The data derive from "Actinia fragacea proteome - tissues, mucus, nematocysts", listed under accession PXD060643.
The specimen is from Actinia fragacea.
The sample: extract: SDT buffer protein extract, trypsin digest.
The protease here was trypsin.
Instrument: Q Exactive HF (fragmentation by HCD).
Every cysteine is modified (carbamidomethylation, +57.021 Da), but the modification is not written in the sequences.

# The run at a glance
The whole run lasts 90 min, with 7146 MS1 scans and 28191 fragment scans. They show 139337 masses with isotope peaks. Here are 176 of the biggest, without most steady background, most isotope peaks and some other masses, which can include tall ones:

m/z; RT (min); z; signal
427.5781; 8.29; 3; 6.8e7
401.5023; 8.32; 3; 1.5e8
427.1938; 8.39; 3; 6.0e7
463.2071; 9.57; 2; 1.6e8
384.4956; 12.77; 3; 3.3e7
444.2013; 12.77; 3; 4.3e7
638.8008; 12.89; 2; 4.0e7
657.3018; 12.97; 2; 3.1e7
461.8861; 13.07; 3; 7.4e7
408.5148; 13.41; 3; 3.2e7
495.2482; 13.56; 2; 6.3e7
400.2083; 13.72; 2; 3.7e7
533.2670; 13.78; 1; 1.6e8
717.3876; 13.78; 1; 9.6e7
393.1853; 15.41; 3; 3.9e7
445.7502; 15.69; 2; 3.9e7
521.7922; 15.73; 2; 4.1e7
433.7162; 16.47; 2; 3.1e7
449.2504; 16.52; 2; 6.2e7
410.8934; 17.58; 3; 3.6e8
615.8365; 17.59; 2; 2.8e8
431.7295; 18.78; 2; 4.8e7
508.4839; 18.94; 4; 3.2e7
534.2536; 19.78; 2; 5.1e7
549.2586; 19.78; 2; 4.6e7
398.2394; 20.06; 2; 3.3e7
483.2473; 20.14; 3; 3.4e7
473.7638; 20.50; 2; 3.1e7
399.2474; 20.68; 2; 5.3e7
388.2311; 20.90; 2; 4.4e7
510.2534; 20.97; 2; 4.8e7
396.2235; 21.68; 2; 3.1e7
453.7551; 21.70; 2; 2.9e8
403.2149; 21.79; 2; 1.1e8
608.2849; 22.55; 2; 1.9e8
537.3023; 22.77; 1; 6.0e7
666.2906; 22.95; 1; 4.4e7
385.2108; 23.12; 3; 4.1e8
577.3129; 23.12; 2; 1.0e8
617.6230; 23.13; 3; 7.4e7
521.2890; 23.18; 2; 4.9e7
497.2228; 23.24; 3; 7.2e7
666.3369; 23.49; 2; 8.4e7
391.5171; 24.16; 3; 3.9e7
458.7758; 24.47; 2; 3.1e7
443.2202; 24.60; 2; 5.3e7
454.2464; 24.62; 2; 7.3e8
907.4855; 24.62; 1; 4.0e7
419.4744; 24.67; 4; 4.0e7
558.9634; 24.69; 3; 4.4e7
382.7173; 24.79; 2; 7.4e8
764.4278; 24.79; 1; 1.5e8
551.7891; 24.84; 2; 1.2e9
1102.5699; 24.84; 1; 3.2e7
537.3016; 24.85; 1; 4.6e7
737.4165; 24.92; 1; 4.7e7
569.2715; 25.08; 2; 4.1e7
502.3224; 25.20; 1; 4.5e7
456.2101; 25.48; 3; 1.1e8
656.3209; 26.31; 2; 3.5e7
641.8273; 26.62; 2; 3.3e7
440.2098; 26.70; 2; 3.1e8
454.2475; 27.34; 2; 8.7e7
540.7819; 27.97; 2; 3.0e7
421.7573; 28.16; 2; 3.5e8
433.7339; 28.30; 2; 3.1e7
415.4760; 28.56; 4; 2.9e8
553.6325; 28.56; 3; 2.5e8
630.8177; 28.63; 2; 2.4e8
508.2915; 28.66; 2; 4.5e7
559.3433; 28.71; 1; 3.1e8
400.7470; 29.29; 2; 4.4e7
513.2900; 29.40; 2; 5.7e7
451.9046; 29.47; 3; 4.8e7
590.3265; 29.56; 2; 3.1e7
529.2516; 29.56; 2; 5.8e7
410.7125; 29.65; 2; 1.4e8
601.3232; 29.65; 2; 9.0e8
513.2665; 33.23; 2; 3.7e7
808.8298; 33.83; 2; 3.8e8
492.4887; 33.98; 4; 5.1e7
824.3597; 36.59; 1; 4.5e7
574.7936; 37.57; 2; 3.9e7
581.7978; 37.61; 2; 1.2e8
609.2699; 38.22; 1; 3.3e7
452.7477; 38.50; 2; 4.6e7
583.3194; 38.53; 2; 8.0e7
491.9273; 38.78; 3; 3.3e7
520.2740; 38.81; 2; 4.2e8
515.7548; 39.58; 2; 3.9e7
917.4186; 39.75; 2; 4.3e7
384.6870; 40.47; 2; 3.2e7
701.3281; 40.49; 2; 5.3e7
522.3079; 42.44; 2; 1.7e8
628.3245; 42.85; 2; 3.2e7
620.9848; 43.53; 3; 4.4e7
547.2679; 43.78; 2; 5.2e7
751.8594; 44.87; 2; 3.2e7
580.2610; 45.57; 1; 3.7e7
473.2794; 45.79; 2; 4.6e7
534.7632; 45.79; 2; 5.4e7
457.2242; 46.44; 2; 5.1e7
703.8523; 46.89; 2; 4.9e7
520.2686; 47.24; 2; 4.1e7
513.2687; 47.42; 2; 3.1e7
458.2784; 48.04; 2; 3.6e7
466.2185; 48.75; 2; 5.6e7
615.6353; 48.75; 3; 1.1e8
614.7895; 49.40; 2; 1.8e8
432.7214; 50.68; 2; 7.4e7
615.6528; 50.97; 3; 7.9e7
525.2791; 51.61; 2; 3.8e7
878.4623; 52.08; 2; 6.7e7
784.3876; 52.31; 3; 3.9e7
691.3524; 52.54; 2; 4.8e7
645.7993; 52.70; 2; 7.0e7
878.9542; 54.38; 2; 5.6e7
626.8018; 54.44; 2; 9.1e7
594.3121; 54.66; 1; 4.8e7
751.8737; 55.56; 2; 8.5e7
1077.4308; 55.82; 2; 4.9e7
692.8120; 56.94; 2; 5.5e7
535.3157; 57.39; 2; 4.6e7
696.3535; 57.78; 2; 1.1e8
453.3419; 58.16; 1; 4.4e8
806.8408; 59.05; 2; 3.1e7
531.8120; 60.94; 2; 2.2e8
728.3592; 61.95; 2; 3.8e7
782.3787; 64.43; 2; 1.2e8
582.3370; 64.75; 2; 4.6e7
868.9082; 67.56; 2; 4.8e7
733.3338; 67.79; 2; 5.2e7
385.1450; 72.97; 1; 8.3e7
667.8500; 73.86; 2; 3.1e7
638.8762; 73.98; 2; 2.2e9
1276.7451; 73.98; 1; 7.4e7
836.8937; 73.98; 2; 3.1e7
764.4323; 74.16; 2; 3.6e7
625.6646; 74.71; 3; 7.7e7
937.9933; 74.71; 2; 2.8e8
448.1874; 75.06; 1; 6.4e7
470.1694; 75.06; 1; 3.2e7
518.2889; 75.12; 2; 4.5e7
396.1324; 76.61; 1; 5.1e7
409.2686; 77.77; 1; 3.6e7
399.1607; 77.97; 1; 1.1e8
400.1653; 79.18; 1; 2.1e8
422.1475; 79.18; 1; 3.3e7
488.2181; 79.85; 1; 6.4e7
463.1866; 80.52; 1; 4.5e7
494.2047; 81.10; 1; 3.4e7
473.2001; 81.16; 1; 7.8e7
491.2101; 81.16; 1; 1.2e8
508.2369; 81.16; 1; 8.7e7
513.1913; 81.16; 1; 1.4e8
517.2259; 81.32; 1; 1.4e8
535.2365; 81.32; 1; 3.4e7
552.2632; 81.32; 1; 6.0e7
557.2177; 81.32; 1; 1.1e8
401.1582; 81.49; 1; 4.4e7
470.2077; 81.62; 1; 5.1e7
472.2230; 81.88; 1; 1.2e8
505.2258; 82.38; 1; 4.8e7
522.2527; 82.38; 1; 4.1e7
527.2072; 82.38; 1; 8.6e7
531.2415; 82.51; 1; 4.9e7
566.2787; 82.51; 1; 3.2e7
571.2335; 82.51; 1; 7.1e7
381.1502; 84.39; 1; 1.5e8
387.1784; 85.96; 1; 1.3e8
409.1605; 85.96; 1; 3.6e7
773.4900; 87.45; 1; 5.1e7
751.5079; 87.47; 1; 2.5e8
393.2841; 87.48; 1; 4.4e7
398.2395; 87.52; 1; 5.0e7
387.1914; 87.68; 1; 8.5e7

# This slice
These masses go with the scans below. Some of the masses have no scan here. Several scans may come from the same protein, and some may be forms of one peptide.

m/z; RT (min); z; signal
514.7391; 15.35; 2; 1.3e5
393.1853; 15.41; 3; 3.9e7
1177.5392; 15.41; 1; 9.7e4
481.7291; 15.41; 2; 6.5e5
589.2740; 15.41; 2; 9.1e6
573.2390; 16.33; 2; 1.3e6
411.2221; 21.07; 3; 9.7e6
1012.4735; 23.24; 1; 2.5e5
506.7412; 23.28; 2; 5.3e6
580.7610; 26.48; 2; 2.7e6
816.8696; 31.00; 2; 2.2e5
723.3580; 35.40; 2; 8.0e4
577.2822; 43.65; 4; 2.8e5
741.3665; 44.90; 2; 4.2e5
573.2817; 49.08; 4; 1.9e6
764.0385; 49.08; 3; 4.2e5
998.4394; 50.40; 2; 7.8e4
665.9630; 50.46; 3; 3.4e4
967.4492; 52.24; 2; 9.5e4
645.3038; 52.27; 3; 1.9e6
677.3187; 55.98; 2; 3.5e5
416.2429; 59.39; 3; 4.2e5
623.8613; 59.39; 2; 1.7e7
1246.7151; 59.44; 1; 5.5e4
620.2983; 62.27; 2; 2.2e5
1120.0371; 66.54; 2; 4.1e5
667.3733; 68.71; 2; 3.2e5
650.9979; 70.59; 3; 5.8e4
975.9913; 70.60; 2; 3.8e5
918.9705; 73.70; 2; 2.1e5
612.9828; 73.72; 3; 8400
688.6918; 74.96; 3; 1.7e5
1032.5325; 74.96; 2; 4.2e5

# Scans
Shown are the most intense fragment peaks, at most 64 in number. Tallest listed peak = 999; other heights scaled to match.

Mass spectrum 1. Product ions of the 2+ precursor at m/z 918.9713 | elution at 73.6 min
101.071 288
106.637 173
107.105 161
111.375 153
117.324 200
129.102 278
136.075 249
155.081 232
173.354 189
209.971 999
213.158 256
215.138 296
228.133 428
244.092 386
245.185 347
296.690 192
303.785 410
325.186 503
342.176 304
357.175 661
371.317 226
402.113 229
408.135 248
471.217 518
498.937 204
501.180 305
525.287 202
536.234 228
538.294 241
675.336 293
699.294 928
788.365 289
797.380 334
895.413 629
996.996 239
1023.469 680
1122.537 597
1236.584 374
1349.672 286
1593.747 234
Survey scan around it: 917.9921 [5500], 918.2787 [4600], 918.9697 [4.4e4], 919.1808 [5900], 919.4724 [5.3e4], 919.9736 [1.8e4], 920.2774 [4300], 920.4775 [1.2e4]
Best hit: KYEDYPVQVNLNELL
Probability correct: 99%
Protein: ZP domain-containing protein-like (LOC116286477, A0A6P8H8V9, Actinia tenebrosa)
Peak labels: 699.294: b5, 1023.469: b8, 357.175: int. LNE, 895.413: b7, 1122.537: b9, 471.217: int. NLNE, 325.186: int. PVQ, 1236.584: b10, 245.185: y2, 342.176: int. QVN, 675.336: b11 2+, 788.365: b13-NH3 2+, 101.071: Q immonium, 1349.672: b11, 136.075: Y immonium, 408.135: int. YED, 538.294: int. PVQVN, 536.234: b4

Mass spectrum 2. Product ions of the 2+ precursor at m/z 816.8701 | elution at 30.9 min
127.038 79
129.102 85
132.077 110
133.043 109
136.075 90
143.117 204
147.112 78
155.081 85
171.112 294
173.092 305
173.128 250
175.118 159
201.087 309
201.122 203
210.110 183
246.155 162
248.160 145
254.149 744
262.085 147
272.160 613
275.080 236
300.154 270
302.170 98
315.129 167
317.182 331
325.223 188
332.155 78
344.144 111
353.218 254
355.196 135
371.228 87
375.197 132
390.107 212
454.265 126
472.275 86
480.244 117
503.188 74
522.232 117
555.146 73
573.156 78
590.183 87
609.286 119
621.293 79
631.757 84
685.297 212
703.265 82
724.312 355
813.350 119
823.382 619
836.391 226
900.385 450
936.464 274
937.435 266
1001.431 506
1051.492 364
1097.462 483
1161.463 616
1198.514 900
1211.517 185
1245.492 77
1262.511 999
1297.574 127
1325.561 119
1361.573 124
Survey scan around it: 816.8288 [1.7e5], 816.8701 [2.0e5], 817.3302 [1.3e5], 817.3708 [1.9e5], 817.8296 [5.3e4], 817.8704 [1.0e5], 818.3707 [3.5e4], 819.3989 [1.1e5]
Best hit: GLTVTCTSQYM(ox)EAR
Probability correct: 99%
Protein: ZP domain-containing protein-like (LOC116286477, A0A6P8H8V9, Actinia tenebrosa)
Peak labels: 1262.511: y10, 1198.514: y10-CH4SO, 254.149: b3-H2O, 1161.463: y9, 272.160: b3, 1001.431: y8, 1097.462: y9-CH4SO, 900.385: y7, 201.087: int. EA, 173.092: int. EA-CO, 171.112: b2, 937.435: y8-CH4SO, 353.218: b4-H2O, 173.128: int. TV-CO, 836.391: y7-CH4SO, 685.297: y5, 143.117: a2, 201.122: int. TV, 246.155: y2, 175.118: y1, 262.085: int. TC, 375.197: y3, 1297.574: y11-CH4SO, 454.265: b5-H2O, 1361.573: y11, 813.350: y6, 522.232: y4, 133.043: C(cam) immonium, 302.170: int. TVT, 136.075: Y immonium, 371.228: b4, 472.275: b5, 631.757: y10 2+, 621.293: y5-CH4SO, 1245.492: y10-NH3

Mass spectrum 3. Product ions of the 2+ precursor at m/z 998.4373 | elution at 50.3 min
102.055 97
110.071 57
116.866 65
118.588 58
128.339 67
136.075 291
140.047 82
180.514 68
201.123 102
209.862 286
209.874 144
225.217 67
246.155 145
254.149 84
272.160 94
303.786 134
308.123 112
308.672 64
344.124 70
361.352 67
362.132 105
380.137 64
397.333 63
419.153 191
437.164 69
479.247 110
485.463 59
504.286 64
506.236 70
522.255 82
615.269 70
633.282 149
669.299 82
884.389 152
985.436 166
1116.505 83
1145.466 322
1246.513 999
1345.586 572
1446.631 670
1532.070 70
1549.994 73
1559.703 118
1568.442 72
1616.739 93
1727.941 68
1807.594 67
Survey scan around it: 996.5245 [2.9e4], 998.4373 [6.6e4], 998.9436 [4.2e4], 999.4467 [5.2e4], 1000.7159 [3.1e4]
Best hit: ESYGLTVTCTSQYMEAR
Probability correct: 99%
Protein: ZP domain-containing protein-like (LOC116286477, A0A6P8H8V9, Actinia tenebrosa)
Peak labels: 1246.513: y10, 1446.631: y12, 1345.586: y11, 1145.466: y9, 136.075: Y immonium, 419.153: b4-H2O, 985.436: y8, 884.389: y7, 633.282: b6-H2O, 246.155: y2, 1559.703: y13, 308.123: int. SYG, 362.132: b3-H2O, 201.123: int. TV, 102.055: a1, 272.160: int. GLT, 1616.739: y14, 254.149: int. GLT-H2O, 669.299: y5, 506.236: y4, 437.164: b4

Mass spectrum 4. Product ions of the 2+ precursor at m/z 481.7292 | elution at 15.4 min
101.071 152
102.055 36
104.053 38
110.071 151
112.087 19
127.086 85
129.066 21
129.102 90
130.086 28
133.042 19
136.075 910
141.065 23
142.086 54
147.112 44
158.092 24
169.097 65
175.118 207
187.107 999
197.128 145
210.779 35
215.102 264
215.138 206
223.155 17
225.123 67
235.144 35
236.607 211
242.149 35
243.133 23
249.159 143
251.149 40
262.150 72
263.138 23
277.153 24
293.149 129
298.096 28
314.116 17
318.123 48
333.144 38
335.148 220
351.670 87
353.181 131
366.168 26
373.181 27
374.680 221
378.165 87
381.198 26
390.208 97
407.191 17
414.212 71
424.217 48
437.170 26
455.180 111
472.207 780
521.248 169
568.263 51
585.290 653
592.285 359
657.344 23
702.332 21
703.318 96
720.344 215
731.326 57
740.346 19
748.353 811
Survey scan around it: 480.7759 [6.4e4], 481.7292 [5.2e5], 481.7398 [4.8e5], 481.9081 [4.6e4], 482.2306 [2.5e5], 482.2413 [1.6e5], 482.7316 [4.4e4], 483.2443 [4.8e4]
Best hit: DVYLHCR
Probability correct: 99%
Protein: ZP domain-containing protein-like (LOC116286477, A0A6P8H8V9, Actinia tenebrosa)
Peak labels: 187.107: a2, 136.075: Y immonium, 748.353: y5, 472.207: y3, 585.290: y4, 215.102: b2, 374.680: y5 2+, 335.148: y2, 175.118: y1, 110.071: H immonium, 249.159: int. YL-CO, 293.149: y4 2+, 455.180: y3-NH3, 378.165: b3, 414.212: int. YLH, 731.326: y5-NH3, 568.263: y4-NH3, 318.123: y2-NH3, 424.217: y6 2+, 251.149: int. LH, 235.144: int. VY-CO, 298.096: int. HC, 366.168: y5-NH3 2+, 158.092: y1-NH3, 277.153: int. YL, 263.138: int. VY, 112.087: R-NH3 immonium, 133.042: C(cam) immonium, 223.155: int. LH-CO

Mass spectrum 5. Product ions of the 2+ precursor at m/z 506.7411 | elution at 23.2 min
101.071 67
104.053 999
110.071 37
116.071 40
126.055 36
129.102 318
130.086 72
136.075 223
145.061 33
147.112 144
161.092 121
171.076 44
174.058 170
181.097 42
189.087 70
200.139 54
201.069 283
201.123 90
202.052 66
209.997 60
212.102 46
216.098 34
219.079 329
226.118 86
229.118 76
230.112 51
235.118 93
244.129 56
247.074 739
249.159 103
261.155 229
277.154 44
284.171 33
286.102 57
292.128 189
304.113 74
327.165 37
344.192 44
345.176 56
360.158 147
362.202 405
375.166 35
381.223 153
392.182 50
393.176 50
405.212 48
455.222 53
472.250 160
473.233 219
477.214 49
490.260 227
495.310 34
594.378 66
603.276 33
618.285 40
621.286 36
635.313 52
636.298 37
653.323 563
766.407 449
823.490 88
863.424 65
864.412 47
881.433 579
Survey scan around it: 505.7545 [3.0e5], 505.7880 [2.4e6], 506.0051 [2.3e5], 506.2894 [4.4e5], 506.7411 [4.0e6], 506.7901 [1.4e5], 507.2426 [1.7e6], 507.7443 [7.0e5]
Best hit: MDLYQTNK
Probability correct: 99%
Protein: ZP domain-containing protein-like (LOC116286477, A0A6P8H8V9, Actinia tenebrosa)
Peak labels: 104.053: M immonium, 247.074: b2, 881.433: y7, 653.323: y5, 766.407: y6, 362.202: y3, 219.079: a2, 129.102: y1-H2O, 261.155: y2, 490.260: y4, 136.075: Y immonium, 473.233: y4-NH3, 292.128: int. YQ, 472.250: y4-H2O, 360.158: b3, 147.112: y1, 249.159: int. LY-CO, 201.123: int. DL-CO, 229.118: int. DL, 130.086: y1-NH3, 101.071: Q immonium, 863.424: y7-H2O, 345.176: y3-NH3, 244.129: y2-NH3, 635.313: y5-H2O, 230.112: int. QT, 392.182: int. DLY, 393.176: int. YQT, 405.212: int. LYQ, 864.412: y7-NH3, 212.102: int. QT-H2O, 344.192: y3-H2O, 277.154: int. LY, 327.165: y5 2+, 636.298: y5-NH3, 375.166: int. YQT-H2O, 216.098: int. TN

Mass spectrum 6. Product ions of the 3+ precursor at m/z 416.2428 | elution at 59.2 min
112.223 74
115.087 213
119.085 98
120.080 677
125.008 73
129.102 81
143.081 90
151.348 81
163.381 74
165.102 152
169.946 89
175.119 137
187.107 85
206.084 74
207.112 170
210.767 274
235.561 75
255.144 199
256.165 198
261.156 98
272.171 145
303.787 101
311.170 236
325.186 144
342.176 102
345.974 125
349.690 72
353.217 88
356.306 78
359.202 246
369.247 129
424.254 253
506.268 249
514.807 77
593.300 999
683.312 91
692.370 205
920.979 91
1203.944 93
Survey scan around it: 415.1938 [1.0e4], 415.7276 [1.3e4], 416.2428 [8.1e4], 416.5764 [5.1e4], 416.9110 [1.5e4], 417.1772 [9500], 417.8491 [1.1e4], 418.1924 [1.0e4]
Best hit: AAILSVVSFSPR
Probability correct: 99%
Protein: ZP domain-containing protein-like (LOC116286477, A0A6P8H8V9, Actinia tenebrosa)
Peak labels: 593.300: y5, 120.080: F immonium, 506.268: y4, 359.202: y3, 115.087: a2, 692.370: y6, 255.144: y2-NH3, 256.165: b3, 272.171: y2, 175.119: y1, 369.247: b4, 342.176: y3-NH3, 143.081: b2, 187.107: int. SV

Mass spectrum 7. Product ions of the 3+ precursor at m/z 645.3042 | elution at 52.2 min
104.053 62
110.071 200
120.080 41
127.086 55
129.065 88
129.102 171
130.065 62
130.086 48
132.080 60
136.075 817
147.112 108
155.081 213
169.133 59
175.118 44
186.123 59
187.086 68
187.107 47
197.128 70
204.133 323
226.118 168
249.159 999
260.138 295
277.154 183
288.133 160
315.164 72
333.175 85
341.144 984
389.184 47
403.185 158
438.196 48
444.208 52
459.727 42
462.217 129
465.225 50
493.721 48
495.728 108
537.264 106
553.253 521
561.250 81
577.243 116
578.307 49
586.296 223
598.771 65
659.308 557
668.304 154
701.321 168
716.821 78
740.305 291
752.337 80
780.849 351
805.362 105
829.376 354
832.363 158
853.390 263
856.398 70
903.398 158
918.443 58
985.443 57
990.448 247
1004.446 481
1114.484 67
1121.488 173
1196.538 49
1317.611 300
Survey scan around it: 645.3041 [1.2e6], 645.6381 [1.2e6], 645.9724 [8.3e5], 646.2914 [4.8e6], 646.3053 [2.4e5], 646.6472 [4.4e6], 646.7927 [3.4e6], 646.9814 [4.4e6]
Best hit: YIPGADPVMHLYDEEGK
Probability correct: 99%
Protein: Glutamic acid-rich protein-like (LOC116308865, A0A6P8J654, Actinia tenebrosa)
Peak labels: 249.159: a2, 341.144: int. PGAD, 136.075: Y immonium, 659.308: y11 2+, 553.253: y15 3+, 829.376: y15 2+, 780.849: y14 2+, 204.133: y2, 1317.611: y11, 740.305: y6, 853.390: y7, 990.448: y8, 155.081: int. PG, 110.071: H immonium, 277.154: b2, 1121.488: y9, 129.102: y1-H2O, 226.118: int. PGA, 462.217: y4, 577.243: y5, 495.728: y8 2+, 147.112: y1, 537.264: int. PGADPV, 129.065: int. GA, 333.175: y3, 561.250: y9 2+, 752.337: y13 2+, 716.821: y12 2+, 315.164: y3-H2O, 197.128: int. PV, 104.053: M immonium, 169.133: int. PV-CO, 186.123: y2-H2O, 127.086: int. PG-CO, 444.208: y4-H2O, 465.225: int. PVMH, 578.307: int. PVMHL, 130.086: y1-NH3, 438.196: int. PGADP, 187.107: y2-NH3

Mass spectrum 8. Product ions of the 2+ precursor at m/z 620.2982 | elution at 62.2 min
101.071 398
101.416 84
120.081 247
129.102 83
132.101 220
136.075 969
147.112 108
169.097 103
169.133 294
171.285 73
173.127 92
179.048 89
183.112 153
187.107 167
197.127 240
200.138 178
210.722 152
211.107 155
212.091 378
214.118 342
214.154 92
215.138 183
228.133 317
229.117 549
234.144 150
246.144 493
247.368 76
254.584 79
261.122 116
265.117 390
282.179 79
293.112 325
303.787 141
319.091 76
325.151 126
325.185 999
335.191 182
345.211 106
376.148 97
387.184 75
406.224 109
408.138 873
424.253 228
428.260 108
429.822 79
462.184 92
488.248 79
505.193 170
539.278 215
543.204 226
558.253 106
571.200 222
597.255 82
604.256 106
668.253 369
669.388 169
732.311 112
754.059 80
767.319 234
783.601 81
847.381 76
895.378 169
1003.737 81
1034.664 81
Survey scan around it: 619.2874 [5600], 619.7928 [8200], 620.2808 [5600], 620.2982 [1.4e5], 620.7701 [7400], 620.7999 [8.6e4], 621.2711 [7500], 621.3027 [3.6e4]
Best hit: YEDYPVQVNL
Probability correct: 99%
Protein: ZP domain-containing protein-like (LOC116286477, A0A6P8H8V9, Actinia tenebrosa)
Peak labels: 325.185: int. PVQ, 136.075: Y immonium, 408.138: b3, 229.117: y2-NH3, 246.144: y2, 101.071: Q immonium, 265.117: a2, 668.253: b5, 293.112: b2, 228.133: y2-H2O, 767.319: b6, 424.253: int. PVQV, 543.204: a4, 571.200: b4, 132.101: y1, 505.193: int. EDYP, 669.388: y6, 895.378: b7, 345.211: y3, 376.148: int. DYP, 488.248: int. YPVQ

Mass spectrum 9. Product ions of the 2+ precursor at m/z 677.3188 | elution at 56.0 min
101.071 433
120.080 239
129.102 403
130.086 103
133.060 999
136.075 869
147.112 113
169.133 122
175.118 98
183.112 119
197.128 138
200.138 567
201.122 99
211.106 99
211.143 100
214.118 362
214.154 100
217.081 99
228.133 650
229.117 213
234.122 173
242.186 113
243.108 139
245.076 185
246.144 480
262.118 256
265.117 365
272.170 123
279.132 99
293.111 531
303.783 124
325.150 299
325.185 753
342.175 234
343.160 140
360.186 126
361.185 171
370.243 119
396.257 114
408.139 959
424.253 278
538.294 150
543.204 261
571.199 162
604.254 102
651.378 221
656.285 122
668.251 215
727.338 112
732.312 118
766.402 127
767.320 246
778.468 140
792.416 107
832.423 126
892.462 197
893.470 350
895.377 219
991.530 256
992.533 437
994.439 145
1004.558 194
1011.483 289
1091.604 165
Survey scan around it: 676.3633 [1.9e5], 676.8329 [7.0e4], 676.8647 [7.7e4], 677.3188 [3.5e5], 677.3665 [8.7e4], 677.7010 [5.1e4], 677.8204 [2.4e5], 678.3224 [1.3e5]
Relative to scan 8, the neutral mass is about 114.04 Da heavier. Recurring here: scan 8's b2, b3, b4, b5, b6 and b7. Moved by the same mass: that scan's y1 to 246.144 (y2 here), y2 to 360.186 (y3 here).
Best hit: YEDYPVQVNLN
Probability correct: 99%
Protein: ZP domain-containing protein-like (LOC116286477, A0A6P8H8V9, Actinia tenebrosa)
Peak labels: 133.060: y1, 408.139: b3, 136.075: Y immonium, 325.185: int. PVQ, 228.133: y2-H2O, 293.111: b2, 246.144: y2, 101.071: Q immonium, 265.117: a2, 424.253: int. PVQV, 543.204: a4, 767.320: b6, 342.175: y3-H2O, 651.378: int. PVQVNL, 895.377: b7, 668.251: b5, 229.117: y2-NH3, 571.199: b4, 538.294: int. PVQVN, 994.439: b8, 343.160: y3-NH3, 766.402: y7-NH3, 360.186: y3

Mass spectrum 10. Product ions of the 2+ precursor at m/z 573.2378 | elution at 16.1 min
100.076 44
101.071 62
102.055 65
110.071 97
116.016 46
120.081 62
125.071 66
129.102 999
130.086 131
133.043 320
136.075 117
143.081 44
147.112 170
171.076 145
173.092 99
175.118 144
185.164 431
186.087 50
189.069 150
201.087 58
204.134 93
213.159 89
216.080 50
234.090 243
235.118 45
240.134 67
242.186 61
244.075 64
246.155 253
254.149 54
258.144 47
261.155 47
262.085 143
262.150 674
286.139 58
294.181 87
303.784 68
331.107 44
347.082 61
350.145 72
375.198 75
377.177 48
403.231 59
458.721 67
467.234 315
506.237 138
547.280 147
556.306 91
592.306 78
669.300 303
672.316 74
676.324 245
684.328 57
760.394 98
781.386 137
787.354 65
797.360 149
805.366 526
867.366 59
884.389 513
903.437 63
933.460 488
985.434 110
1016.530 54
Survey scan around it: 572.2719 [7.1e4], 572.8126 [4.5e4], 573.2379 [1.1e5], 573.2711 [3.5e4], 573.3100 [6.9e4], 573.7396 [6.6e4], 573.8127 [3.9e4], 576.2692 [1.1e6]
Against scan 3, this peptide measures about 850.40 Da lighter. The peaks in common include that scan's y2, y4, y5, y7 and y8.
Best hit: CTSQYMEAR
Probability correct: 99%
Protein: ZP domain-containing protein-like (LOC116286477, A0A6P8H8V9, Actinia tenebrosa)
Peak labels: 884.389: y7, 133.043: a1, 669.300: y5, 246.155: y2, 234.090: a2, 797.360: y6, 175.118: y1, 262.085: b2, 506.237: y4, 136.075: Y immonium, 985.434: y8, 375.198: y3, 102.055: E immonium, 244.075: b2-H2O, 101.071: Q immonium, 867.366: y7-NH3, 331.107: b3-H2O

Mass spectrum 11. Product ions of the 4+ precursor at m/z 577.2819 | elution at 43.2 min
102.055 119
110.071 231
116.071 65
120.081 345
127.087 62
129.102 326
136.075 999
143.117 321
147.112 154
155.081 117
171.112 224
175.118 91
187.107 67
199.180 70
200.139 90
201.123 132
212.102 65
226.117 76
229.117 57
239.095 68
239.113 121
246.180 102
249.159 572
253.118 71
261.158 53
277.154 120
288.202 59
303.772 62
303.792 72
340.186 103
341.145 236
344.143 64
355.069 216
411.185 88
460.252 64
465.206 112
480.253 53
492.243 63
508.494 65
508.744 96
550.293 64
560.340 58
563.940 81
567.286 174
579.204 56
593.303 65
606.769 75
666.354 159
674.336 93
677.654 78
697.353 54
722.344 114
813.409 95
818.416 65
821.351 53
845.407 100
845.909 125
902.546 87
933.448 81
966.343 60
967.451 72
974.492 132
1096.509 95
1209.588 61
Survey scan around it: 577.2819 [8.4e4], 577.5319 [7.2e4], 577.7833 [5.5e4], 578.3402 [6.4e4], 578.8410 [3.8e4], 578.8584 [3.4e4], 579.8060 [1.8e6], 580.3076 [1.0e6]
Against scan 7, the neutral mass is about 372.21 Da heavier. Recurring here: scan 7's b2 and y1. Shifted by that mass, divided by the ion's charge: that scan's y11 2+ to 845.407 (y14 2+ here).
Best hit: YIPGADPVM(ox)HLYDEEGKEVK
Probability correct: 98%
Protein: Glutamic acid-rich protein-like (LOC116308865, A0A6P8J654, Actinia tenebrosa)
Peak labels: 136.075: Y immonium, 249.159: a2, 129.102: y1-H2O, 341.145: int. PGAD, 110.071: H immonium, 147.112: y1, 845.909: y14 2+ iso1, 277.154: b2, 102.055: E immonium, 246.180: y2, 845.407: y14 2+, 1096.509: y9, 813.409: b8, 933.448: y8, 563.940: y14 3+, 226.117: int. PGA, 818.416: y7, 1209.588: y10, 560.340: y5
Likely interfering peptide: CKDCLCEVVSAYAR, charge 3, m/z 577.59; its peaks: 175.118: y1, 480.253: y4, 567.286: y5, 666.354: y6, 966.343: b7

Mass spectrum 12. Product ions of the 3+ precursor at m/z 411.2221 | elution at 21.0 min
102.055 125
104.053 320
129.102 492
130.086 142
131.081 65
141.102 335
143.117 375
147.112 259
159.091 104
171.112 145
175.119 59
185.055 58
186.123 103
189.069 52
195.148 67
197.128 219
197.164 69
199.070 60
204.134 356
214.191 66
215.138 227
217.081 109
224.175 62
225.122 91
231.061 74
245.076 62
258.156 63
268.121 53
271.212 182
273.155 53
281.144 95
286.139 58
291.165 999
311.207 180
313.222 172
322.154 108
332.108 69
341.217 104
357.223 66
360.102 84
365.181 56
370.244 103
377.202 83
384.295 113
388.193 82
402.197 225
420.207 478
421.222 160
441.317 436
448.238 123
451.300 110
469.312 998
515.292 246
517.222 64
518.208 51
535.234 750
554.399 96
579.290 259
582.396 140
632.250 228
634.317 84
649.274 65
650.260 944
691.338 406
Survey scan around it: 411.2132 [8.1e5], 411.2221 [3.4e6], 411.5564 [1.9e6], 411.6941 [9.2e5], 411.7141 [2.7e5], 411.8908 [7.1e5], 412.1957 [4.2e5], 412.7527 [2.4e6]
Best hit: GLLGKDLMCPK
Probability correct: 50%
Alternatives: GLLGKLDMCPK (10%)
The order of two neighbouring residues is in doubt.
Protein: DNA 3'-5' helicase (LOC116290069, A0A6P8H913, Actinia tenebrosa), if the peptide is right
Peak labels, taking the likeliest candidate: 469.312: b5, 535.234: y4, 129.102: y1-H2O, 441.317: a5, 143.117: a2, 104.053: M immonium, 147.112: y1, 313.222: a4, 171.112: b2, 130.086: y1-NH3, 451.300: b5-H2O, 341.217: b4, 517.222: y4-H2O, 268.121: y4 2+, 518.208: y4-NH3

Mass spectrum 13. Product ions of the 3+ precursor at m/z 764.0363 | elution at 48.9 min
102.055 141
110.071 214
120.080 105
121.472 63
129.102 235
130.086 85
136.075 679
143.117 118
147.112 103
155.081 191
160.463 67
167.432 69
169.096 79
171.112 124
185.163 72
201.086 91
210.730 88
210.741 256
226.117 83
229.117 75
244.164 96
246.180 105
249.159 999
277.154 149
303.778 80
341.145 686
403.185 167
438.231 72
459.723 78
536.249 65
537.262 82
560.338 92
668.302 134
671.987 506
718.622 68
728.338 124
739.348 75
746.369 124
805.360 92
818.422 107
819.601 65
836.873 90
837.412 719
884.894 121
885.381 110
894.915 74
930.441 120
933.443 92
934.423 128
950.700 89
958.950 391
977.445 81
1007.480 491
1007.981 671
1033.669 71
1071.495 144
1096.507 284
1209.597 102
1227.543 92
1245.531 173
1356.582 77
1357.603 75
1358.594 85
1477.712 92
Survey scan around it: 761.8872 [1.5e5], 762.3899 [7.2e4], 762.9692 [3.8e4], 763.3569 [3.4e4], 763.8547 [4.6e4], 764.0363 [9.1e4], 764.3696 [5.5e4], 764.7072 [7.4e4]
Against scan 11, the neutral mass is about 16.01 Da lighter. Recurring here: scan 11's b2, y1, y2, y5, y7, y8, y9 and y10. Shifted by that mass, divided by the ion's charge: scan 11's y14 2+ to 837.412.
Best hit: YIPGADPVMHLYDEEGKEVK
Probability correct: 99%
Protein: Glutamic acid-rich protein-like (LOC116308865, A0A6P8J654, Actinia tenebrosa)
Peak labels: 249.159: a2, 837.412: y14 2+, 341.145: int. PGAD, 136.075: Y immonium, 1007.981: y18 2+ iso1, 671.987: y18 3+, 1007.480: y18 2+, 958.950: y17 2+, 1096.507: y9, 129.102: y1-H2O, 110.071: H immonium, 155.081: int. PG, 277.154: b2, 102.055: E immonium, 930.441: y16 2+, 885.381: b16-H2O 2+, 818.422: y7, 246.180: y2, 147.112: y1, 1209.597: y10, 560.338: y5, 933.443: y8, 130.086: y1-NH3, 226.117: int. PGA, 537.262: int. PGADPV, 739.348: y12 2+, 229.117: int. EV, 894.915: y15 2+

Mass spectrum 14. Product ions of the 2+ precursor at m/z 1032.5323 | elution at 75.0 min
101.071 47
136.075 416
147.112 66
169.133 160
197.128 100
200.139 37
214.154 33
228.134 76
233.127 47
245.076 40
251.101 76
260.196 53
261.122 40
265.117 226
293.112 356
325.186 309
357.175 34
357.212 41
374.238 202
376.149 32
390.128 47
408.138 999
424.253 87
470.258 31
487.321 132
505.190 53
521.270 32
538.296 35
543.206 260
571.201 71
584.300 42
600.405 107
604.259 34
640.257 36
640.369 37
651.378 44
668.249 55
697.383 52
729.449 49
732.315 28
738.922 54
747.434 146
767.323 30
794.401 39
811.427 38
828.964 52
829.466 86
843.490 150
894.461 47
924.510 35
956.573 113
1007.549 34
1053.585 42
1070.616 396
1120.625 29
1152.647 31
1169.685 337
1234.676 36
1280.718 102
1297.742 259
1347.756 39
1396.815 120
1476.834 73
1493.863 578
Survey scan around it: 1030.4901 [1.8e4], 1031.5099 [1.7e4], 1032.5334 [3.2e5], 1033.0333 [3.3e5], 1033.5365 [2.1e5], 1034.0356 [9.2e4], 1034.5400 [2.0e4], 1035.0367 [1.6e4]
Against scan 9, the neutral mass is about 710.43 Da heavier. The peaks in common include that scan's b2, b3, b4, b5 and b6. Moved by the same mass: that scan's y1 to 843.490 (y7 here), y2 to 956.573 (y8 here), y3 to 1070.616 (y9 here).
Best hit: YEDYPVQVNLNELLNIK
Probability correct: 99%
Protein: ZP domain-containing protein-like (LOC116286477, A0A6P8H8V9, Actinia tenebrosa)
Peak labels: 408.138: b3, 1493.863: y13, 136.075: Y immonium, 1070.616: y9, 293.112: b2, 1169.685: y10, 325.186: int. PVQ, 543.206: a4, 1297.742: y11, 265.117: a2, 374.238: y3, 169.133: int. PV-CO, 843.490: y7, 747.434: y13 2+, 487.321: y4, 1396.815: y12, 956.573: y8, 600.405: y5, 1280.718: y11-NH3, 197.128: int. PV, 424.253: int. PVQV, 829.466: y14 2+ iso1, 228.134: int. VQ, 1476.834: y13-NH3, 571.201: b4, 147.112: y1, 668.249: b5, 738.922: y13-NH3 2+, 505.190: int. EDYP, 260.196: y2, 828.964: y14 2+, 729.449: y6, 390.128: b3-H2O, 233.127: int. YP-CO, 101.071: Q immonium, 651.378: int. PVQVNL, 1053.585: y9-NH3, 357.212: y3-NH3, 245.076: int. ED, 261.122: int. YP, 200.139: int. VQ-CO, 640.369: y11-H2O 2+, 640.257: a5, 538.296: int. PVQVN, 357.175: int. LNE, 376.149: int. DYP, 470.258: int. LNEL, 1152.647: y10-NH3, 767.323: b6

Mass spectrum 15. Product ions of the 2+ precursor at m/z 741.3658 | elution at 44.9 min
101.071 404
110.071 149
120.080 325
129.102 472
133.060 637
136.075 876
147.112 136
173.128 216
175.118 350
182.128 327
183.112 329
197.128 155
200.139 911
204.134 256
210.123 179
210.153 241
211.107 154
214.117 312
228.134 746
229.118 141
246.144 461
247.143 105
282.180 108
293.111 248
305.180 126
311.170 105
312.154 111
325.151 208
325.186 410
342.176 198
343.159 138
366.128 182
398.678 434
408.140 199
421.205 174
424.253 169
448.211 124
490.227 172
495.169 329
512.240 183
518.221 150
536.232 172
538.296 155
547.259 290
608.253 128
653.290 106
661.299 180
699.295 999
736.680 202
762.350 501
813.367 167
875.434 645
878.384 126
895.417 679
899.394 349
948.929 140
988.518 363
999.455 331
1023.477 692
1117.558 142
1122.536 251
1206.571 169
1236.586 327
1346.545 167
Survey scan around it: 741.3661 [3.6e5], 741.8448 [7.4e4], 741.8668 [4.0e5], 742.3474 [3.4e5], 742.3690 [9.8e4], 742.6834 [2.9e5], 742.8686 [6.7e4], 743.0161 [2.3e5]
Against scan 9, this peptide measures about 128.09 Da heavier. Shared peaks include scan 9's y1 and y2. Moved by the same mass: scan 9's b2 to 421.205 (b3 here), b3 to 536.232 (b4 here), b4 to 699.295 (b5 here), b6 to 895.417 (b7 here), b7 to 1023.477 (b8 here).
Best hit: KYEDYPVQVNLN
Probability correct: 99%
Protein: ZP domain-containing protein-like (LOC116286477, A0A6P8H8V9, Actinia tenebrosa)
Peak labels: 699.295: b5, 136.075: Y immonium, 228.134: y2-H2O, 1023.477: b8, 895.417: b7, 133.060: y1, 246.144: y2, 398.678: b6 2+, 325.186: int. PVQ, 101.071: Q immonium, 1236.586: b10, 1122.536: b9, 408.140: int. YED, 342.176: y3-H2O, 512.240: b8 2+, 421.205: b3, 536.232: b4, 424.253: int. PVQV, 538.296: int. PVQVN, 518.221: b4-H2O, 229.118: y2-NH3, 343.159: y3-NH3, 878.384: b7-NH3, 448.211: b7 2+

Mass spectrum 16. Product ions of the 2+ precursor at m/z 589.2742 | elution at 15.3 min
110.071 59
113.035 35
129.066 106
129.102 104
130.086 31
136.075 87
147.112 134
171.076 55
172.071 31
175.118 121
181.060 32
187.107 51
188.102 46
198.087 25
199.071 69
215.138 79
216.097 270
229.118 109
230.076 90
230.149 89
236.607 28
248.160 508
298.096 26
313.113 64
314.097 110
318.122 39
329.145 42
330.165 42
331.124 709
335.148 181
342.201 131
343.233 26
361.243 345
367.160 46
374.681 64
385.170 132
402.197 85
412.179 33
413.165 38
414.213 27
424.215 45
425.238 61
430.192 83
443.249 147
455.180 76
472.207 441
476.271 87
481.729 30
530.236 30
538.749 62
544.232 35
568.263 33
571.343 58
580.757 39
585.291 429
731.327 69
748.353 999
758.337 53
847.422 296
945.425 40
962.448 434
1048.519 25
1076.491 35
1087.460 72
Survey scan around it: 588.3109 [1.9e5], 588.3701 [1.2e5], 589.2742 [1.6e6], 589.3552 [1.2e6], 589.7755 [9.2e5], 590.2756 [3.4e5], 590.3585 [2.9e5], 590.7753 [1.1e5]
Relative to scan 4, the neutral mass is about 215.09 Da heavier. The two peak together, so the shorter may have broken off the longer in the ion source. Recurring here: that scan's y1, y2, y3, y4, y5, y5 2+ and y6 2+. Shifted by that mass: scan 4's b2 to 430.192 (b4 here).
Best hit: TNDVYLHCR
Probability correct: 99%
Protein: ZP domain-containing protein-like (LOC116286477, A0A6P8H8V9, Actinia tenebrosa)
Peak labels: 748.353: y5, 331.124: b3, 472.207: y3, 962.448: y7, 585.291: y4, 847.422: y6, 216.097: b2, 335.148: y2, 175.118: y1, 314.097: b3-NH3, 230.076: int. ND, 136.075: Y immonium, 402.197: a4, 430.192: b4, 455.180: y3-NH3, 199.071: b2-NH3, 731.327: y5-NH3, 374.681: y5 2+, 313.113: b3-H2O, 538.749: y8 2+, 110.071: H immonium, 188.102: a2, 424.215: y6 2+, 329.145: int. NDV, 945.425: y7-NH3, 580.757: precursor-NH3 2+, 318.122: y2-NH3, 413.165: b4-NH3, 1076.491: y8, 568.263: y4-NH3, 412.179: b4-H2O, 530.236: y8-NH3 2+, 481.729: y7 2+, 414.213: int. YLH, 298.096: int. HC, 198.087: b2-H2O

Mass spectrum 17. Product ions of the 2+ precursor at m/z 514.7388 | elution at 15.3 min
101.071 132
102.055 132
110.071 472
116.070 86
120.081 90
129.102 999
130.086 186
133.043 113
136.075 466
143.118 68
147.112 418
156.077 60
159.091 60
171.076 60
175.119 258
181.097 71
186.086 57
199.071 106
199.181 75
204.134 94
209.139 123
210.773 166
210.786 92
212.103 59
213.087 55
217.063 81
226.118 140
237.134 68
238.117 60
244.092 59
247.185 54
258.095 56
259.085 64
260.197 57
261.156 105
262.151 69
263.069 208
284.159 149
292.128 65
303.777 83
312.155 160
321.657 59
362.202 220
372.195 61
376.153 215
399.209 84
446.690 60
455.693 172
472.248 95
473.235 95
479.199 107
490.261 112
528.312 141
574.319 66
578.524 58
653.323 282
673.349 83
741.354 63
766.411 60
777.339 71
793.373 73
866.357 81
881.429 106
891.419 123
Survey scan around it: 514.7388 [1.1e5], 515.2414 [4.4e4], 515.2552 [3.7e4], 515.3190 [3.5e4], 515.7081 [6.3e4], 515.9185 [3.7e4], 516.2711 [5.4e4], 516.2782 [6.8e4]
Relative to scan 5, the neutral mass is about 16.00 Da heavier. Shared peaks include scan 5's y1, y2, y3, y4, y5, y6 and y7. Shifted by that mass: scan 5's b2 to 263.069, b3 to 376.153.
Best hit: M(ox)DLYQTNK
Probability correct: 99%
Protein: ZP domain-containing protein-like (LOC116286477, A0A6P8H8V9, Actinia tenebrosa)
Peak labels: 129.102: y1-H2O, 136.075: Y immonium, 147.112: y1, 653.323: y5, 362.202: y3, 376.153: b3, 263.069: b2, 130.086: y1-NH3, 312.155: b3-CH4SO, 101.071: Q immonium, 490.261: y4, 199.071: b2-CH4SO, 881.429: y7, 261.156: y2, 472.248: y4-H2O, 473.235: y4-NH3, 766.411: y6

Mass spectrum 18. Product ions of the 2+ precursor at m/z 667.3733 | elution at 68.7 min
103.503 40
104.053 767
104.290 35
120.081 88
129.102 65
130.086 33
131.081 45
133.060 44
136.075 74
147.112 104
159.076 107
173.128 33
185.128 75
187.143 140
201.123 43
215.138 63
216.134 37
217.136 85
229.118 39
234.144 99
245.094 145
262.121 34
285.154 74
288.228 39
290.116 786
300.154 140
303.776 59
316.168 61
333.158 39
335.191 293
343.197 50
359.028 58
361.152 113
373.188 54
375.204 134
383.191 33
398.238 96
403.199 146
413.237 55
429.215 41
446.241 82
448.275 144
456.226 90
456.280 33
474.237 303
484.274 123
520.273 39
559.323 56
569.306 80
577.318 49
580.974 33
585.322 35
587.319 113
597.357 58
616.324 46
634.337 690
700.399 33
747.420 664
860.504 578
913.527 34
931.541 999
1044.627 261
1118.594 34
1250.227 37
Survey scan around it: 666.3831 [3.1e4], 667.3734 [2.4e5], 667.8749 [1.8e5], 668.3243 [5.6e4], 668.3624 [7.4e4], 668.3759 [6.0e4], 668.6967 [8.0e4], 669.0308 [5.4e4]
Best hit: TGMIAILGEITSK
Probability correct: 99%
Protein: S-adenosylmethionine synthase (LOC116303935, A0A6P8IT12, Actinia tenebrosa)
Peak labels: 931.541: y9, 290.116: b3, 104.053: M immonium, 634.337: y6, 747.420: y7, 860.504: y8, 474.237: b5, 335.191: y3, 1044.627: y10, 403.199: b4, 448.275: y4, 300.154: int. LGE, 187.143: int. IT-CO, 375.204: a4, 587.319: b6, 159.076: b2, 147.112: y1, 234.144: y2, 456.226: b5-H2O, 446.241: a5, 569.306: b6-H2O, 185.128: int. IA, 129.102: y1-H2O, 215.138: int. IT, 316.168: int. MIA, 559.323: a6, 413.237: int. ILGE, 373.188: int. GMIA, 577.318: y5, 616.324: y6-H2O, 131.081: a2, 216.134: y2-H2O, 262.121: a3, 913.527: y9-H2O, 130.086: y1-NH3, 700.399: b7

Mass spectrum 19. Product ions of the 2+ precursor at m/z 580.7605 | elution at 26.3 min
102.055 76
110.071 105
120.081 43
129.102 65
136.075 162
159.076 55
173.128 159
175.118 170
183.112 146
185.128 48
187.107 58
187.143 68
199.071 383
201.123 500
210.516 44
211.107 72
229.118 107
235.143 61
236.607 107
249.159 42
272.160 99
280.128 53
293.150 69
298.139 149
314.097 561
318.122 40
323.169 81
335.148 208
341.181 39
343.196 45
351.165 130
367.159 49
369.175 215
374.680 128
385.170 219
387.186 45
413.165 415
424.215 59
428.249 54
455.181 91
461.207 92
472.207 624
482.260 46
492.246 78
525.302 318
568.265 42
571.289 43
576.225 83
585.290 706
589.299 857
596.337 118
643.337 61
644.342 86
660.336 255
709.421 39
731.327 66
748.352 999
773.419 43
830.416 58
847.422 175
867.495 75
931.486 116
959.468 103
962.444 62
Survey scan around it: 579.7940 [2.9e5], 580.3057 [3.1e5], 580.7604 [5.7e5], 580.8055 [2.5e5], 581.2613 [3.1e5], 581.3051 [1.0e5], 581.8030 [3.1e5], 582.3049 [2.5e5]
Against scan 16, the neutral mass is about 17.03 Da lighter. Shared peaks include scan 16's y2, y3, y4, y5, y5 2+, y6, y6 2+ and y7. Moved by the same mass: scan 16's b2 to 199.071, b3 to 314.097, b4 to 413.165.
Best hit: TN(-nh3)DVYLHCR
Probability correct: 75%
Protein: ZP domain-containing protein-like (LOC116286477, A0A6P8H8V9, Actinia tenebrosa), if the peptide is right
Peak labels: 748.352: y5, 585.290: y4, 472.207: y3, 314.097: b3, 413.165: b4, 199.071: b2, 385.170: a4, 335.148: y2, 847.422: y6, 175.118: y1, 136.075: Y immonium, 374.680: y5 2+, 110.071: H immonium, 455.181: y3-NH3, 576.225: b5, 293.150: y4 2+, 731.327: y5-NH3, 962.444: y7, 424.215: y6 2+, 568.265: y4-NH3, 318.122: y2-NH3

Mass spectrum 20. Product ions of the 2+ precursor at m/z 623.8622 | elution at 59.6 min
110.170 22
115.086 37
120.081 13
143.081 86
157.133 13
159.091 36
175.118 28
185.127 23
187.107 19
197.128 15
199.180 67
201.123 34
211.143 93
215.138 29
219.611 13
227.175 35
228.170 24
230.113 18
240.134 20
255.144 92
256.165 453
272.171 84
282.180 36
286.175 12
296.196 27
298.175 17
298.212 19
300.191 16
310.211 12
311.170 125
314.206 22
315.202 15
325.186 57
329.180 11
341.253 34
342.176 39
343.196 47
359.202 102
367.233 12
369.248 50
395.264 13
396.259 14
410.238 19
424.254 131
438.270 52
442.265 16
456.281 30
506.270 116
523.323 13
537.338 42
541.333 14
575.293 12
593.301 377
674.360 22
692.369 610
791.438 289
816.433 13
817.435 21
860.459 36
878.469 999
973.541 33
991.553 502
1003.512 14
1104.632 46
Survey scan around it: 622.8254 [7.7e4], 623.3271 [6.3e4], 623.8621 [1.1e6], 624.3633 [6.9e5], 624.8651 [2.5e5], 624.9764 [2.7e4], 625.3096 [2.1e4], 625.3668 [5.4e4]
Same neutral mass as scan 6, in a different charge state and at about the same time. Recurring here: scan 6's b3, b4, y1, y2, y3, y4, y5 and y6.
Best hit: AAILSVVSFSPR
Probability correct: 99%
Protein: ZP domain-containing protein-like (LOC116286477, A0A6P8H8V9, Actinia tenebrosa)
Peak labels: 878.469: y8, 692.369: y6, 991.553: y9, 256.165: b3, 593.301: y5, 791.438: y7, 506.270: y4, 359.202: y3, 255.144: y2-NH3, 143.081: b2, 272.171: y2, 199.180: int. IL-CO, 438.270: b5-H2O, 369.248: b4, 1104.632: y10, 537.338: b6-H2O, 342.176: y3-NH3, 115.086: a2, 282.180: int. LSV-H2O, 860.459: y8-H2O, 227.175: int. IL, 341.253: a4, 201.123: int. LS, 973.541: y9-H2O, 456.281: b5, 175.118: y1, 296.196: int. ILS-H2O, 228.170: a3, 185.127: int. AI, 674.360: y6-H2O, 314.206: int. ILS, 298.212: int. AIL, 187.107: int. SV, 300.191: int. LSV, 120.081: F immonium, 157.133: int. AI-CO, 286.175: int. SVV, 575.293: y5-H2O

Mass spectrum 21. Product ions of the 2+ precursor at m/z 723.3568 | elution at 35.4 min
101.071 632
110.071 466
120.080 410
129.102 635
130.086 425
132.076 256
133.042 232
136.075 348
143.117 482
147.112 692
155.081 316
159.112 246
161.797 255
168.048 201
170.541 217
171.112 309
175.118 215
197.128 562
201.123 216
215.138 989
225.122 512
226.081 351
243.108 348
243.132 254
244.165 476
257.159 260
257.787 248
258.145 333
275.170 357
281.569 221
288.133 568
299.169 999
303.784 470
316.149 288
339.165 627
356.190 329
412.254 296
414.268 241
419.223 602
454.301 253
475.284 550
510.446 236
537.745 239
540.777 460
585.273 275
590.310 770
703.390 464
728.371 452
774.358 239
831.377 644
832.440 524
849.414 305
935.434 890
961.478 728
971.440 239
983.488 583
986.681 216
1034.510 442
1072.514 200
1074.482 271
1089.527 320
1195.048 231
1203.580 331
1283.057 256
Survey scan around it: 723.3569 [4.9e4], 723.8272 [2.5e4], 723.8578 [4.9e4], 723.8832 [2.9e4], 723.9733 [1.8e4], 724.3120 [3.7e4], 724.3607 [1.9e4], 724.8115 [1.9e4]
Best hit: ELNQEEIDSLQK
Probability correct: 99%
Protein: Uncharacterized protein LOC116303040 (LOC116303040, A0A6P8INE8, Actinia tenebrosa)
Peak labels: 215.138: a2, 590.310: y5, 961.478: y8, 147.112: y1, 129.102: y1-H2O, 101.071: Q immonium, 339.165: b3-H2O, 475.284: y4, 832.440: y7, 225.122: b2-H2O, 703.390: y6, 130.086: y1-NH3, 275.170: y2, 258.145: y2-NH3, 1203.580: y10, 356.190: int. LNQ, 1089.527: y9, 316.149: int. IDS, 257.159: y2-H2O, 243.132: b2, 1072.514: y9-NH3

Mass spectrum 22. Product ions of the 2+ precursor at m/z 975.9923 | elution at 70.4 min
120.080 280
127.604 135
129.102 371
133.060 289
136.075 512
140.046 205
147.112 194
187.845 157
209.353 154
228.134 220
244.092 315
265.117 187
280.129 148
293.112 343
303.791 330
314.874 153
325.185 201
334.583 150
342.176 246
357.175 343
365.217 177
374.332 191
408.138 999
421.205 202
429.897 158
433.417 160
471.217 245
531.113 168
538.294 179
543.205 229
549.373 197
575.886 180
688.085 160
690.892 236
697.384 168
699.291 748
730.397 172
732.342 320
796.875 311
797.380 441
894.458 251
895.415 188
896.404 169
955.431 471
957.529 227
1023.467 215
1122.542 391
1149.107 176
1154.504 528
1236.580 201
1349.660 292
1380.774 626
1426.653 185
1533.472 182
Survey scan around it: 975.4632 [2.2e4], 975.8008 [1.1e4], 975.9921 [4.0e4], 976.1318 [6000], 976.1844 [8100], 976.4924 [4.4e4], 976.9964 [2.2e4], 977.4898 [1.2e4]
Relative to scan 1, this peptide measures about 114.04 Da heavier. Recurring here: scan 1's b5, b7, b8, b9, b10 and b11.
Best hit: KYEDYPVQVNLNELLN
Probability correct: 99%
Protein: ZP domain-containing protein-like (LOC116286477, A0A6P8H8V9, Actinia tenebrosa)
Peak labels: 408.138: int. YED, 699.291: b5, 136.075: Y immonium, 797.380: b13 2+ iso1, 1122.542: b9, 357.175: int. LNE, 796.875: b13 2+, 1349.660: b11, 133.060: y1, 342.176: int. QVN, 471.217: int. NLNE, 228.134: y2-H2O, 1023.467: b8, 421.205: b3, 1236.580: b10, 325.185: int. PVQ, 895.415: b7, 538.294: int. PVQVN, 697.384: y6-H2O

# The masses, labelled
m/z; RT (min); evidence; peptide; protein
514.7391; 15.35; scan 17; M(ox)DLYQTNK; ZP domain-containing protein-like (A0A6P8H8V9)
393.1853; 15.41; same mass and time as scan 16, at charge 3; TNDVYLHCR; ZP domain-containing protein-like (A0A6P8H8V9)
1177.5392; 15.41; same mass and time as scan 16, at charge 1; TNDVYLHCR; ZP domain-containing protein-like (A0A6P8H8V9)
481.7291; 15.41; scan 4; DVYLHCR; ZP domain-containing protein-like (A0A6P8H8V9)
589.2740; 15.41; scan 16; TNDVYLHCR; ZP domain-containing protein-like (A0A6P8H8V9)
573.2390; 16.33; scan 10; CTSQYMEAR; ZP domain-containing protein-like (A0A6P8H8V9)
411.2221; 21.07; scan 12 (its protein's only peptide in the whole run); GLLGKDLMCPK (uncertain); DNA 3'-5' helicase (A0A6P8H913), if the peptide is right (rests on one peptide)
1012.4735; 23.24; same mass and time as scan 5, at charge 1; MDLYQTNK; ZP domain-containing protein-like (A0A6P8H8V9)
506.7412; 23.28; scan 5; MDLYQTNK; ZP domain-containing protein-like (A0A6P8H8V9)
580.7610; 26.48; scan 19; TN(-nh3)DVYLHCR (uncertain); ZP domain-containing protein-like (A0A6P8H8V9), if the peptide is right
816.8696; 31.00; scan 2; GLTVTCTSQYM(ox)EAR; ZP domain-containing protein-like (A0A6P8H8V9)
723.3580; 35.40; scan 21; ELNQEEIDSLQK; Uncharacterized protein LOC116303040 (A0A6P8INE8)
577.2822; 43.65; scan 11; YIPGADPVM(ox)HLYDEEGKEVK; Glutamic acid-rich protein-like (A0A6P8J654)
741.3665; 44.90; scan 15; KYEDYPVQVNLN; ZP domain-containing protein-like (A0A6P8H8V9)
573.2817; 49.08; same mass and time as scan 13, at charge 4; YIPGADPVMHLYDEEGKEVK; Glutamic acid-rich protein-like (A0A6P8J654)
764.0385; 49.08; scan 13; YIPGADPVMHLYDEEGKEVK; Glutamic acid-rich protein-like (A0A6P8J654)
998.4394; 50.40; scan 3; ESYGLTVTCTSQYMEAR; ZP domain-containing protein-like (A0A6P8H8V9)
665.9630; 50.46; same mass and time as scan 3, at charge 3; ESYGLTVTCTSQYMEAR; ZP domain-containing protein-like (A0A6P8H8V9)
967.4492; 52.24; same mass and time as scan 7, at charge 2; YIPGADPVMHLYDEEGK; Glutamic acid-rich protein-like (A0A6P8J654)
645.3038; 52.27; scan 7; YIPGADPVMHLYDEEGK; Glutamic acid-rich protein-like (A0A6P8J654)
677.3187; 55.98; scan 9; YEDYPVQVNLN; ZP domain-containing protein-like (A0A6P8H8V9)
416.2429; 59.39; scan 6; AAILSVVSFSPR; ZP domain-containing protein-like (A0A6P8H8V9)
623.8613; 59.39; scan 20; AAILSVVSFSPR; ZP domain-containing protein-like (A0A6P8H8V9)
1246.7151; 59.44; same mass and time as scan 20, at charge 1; AAILSVVSFSPR; ZP domain-containing protein-like (A0A6P8H8V9)
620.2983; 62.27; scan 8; YEDYPVQVNL; ZP domain-containing protein-like (A0A6P8H8V9)
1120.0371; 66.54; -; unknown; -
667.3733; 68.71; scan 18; TGMIAILGEITSK; S-adenosylmethionine synthase (A0A6P8IT12)
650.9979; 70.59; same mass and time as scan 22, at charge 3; KYEDYPVQVNLNELLN; ZP domain-containing protein-like (A0A6P8H8V9)
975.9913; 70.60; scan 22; KYEDYPVQVNLNELLN; ZP domain-containing protein-like (A0A6P8H8V9)
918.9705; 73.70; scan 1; KYEDYPVQVNLNELL; ZP domain-containing protein-like (A0A6P8H8V9)
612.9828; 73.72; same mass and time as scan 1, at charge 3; KYEDYPVQVNLNELL; ZP domain-containing protein-like (A0A6P8H8V9)
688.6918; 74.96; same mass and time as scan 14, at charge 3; YEDYPVQVNLNELLNIK; ZP domain-containing protein-like (A0A6P8H8V9)
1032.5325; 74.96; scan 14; YEDYPVQVNLNELLNIK; ZP domain-containing protein-like (A0A6P8H8V9)

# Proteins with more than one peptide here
- Scans 1, 2, 3, 4, 5, 6, 8, 9, 10, 14, 15, 16, 17, 20 and 22: 13 peptides of ZP domain-containing protein-like (LOC116286477, A0A6P8H8V9, Actinia tenebrosa). These scans cover residues 45-61, 148-159, 177-184, 188-205 and 275-283 of its 392 residues. Scan 19 may belong here too.
- Scans 7, 11 and 13: 2 peptides of Glutamic acid-rich protein-like (LOC116308865, A0A6P8J654, Actinia tenebrosa). These scans cover residues 56-75 of its 157 residues.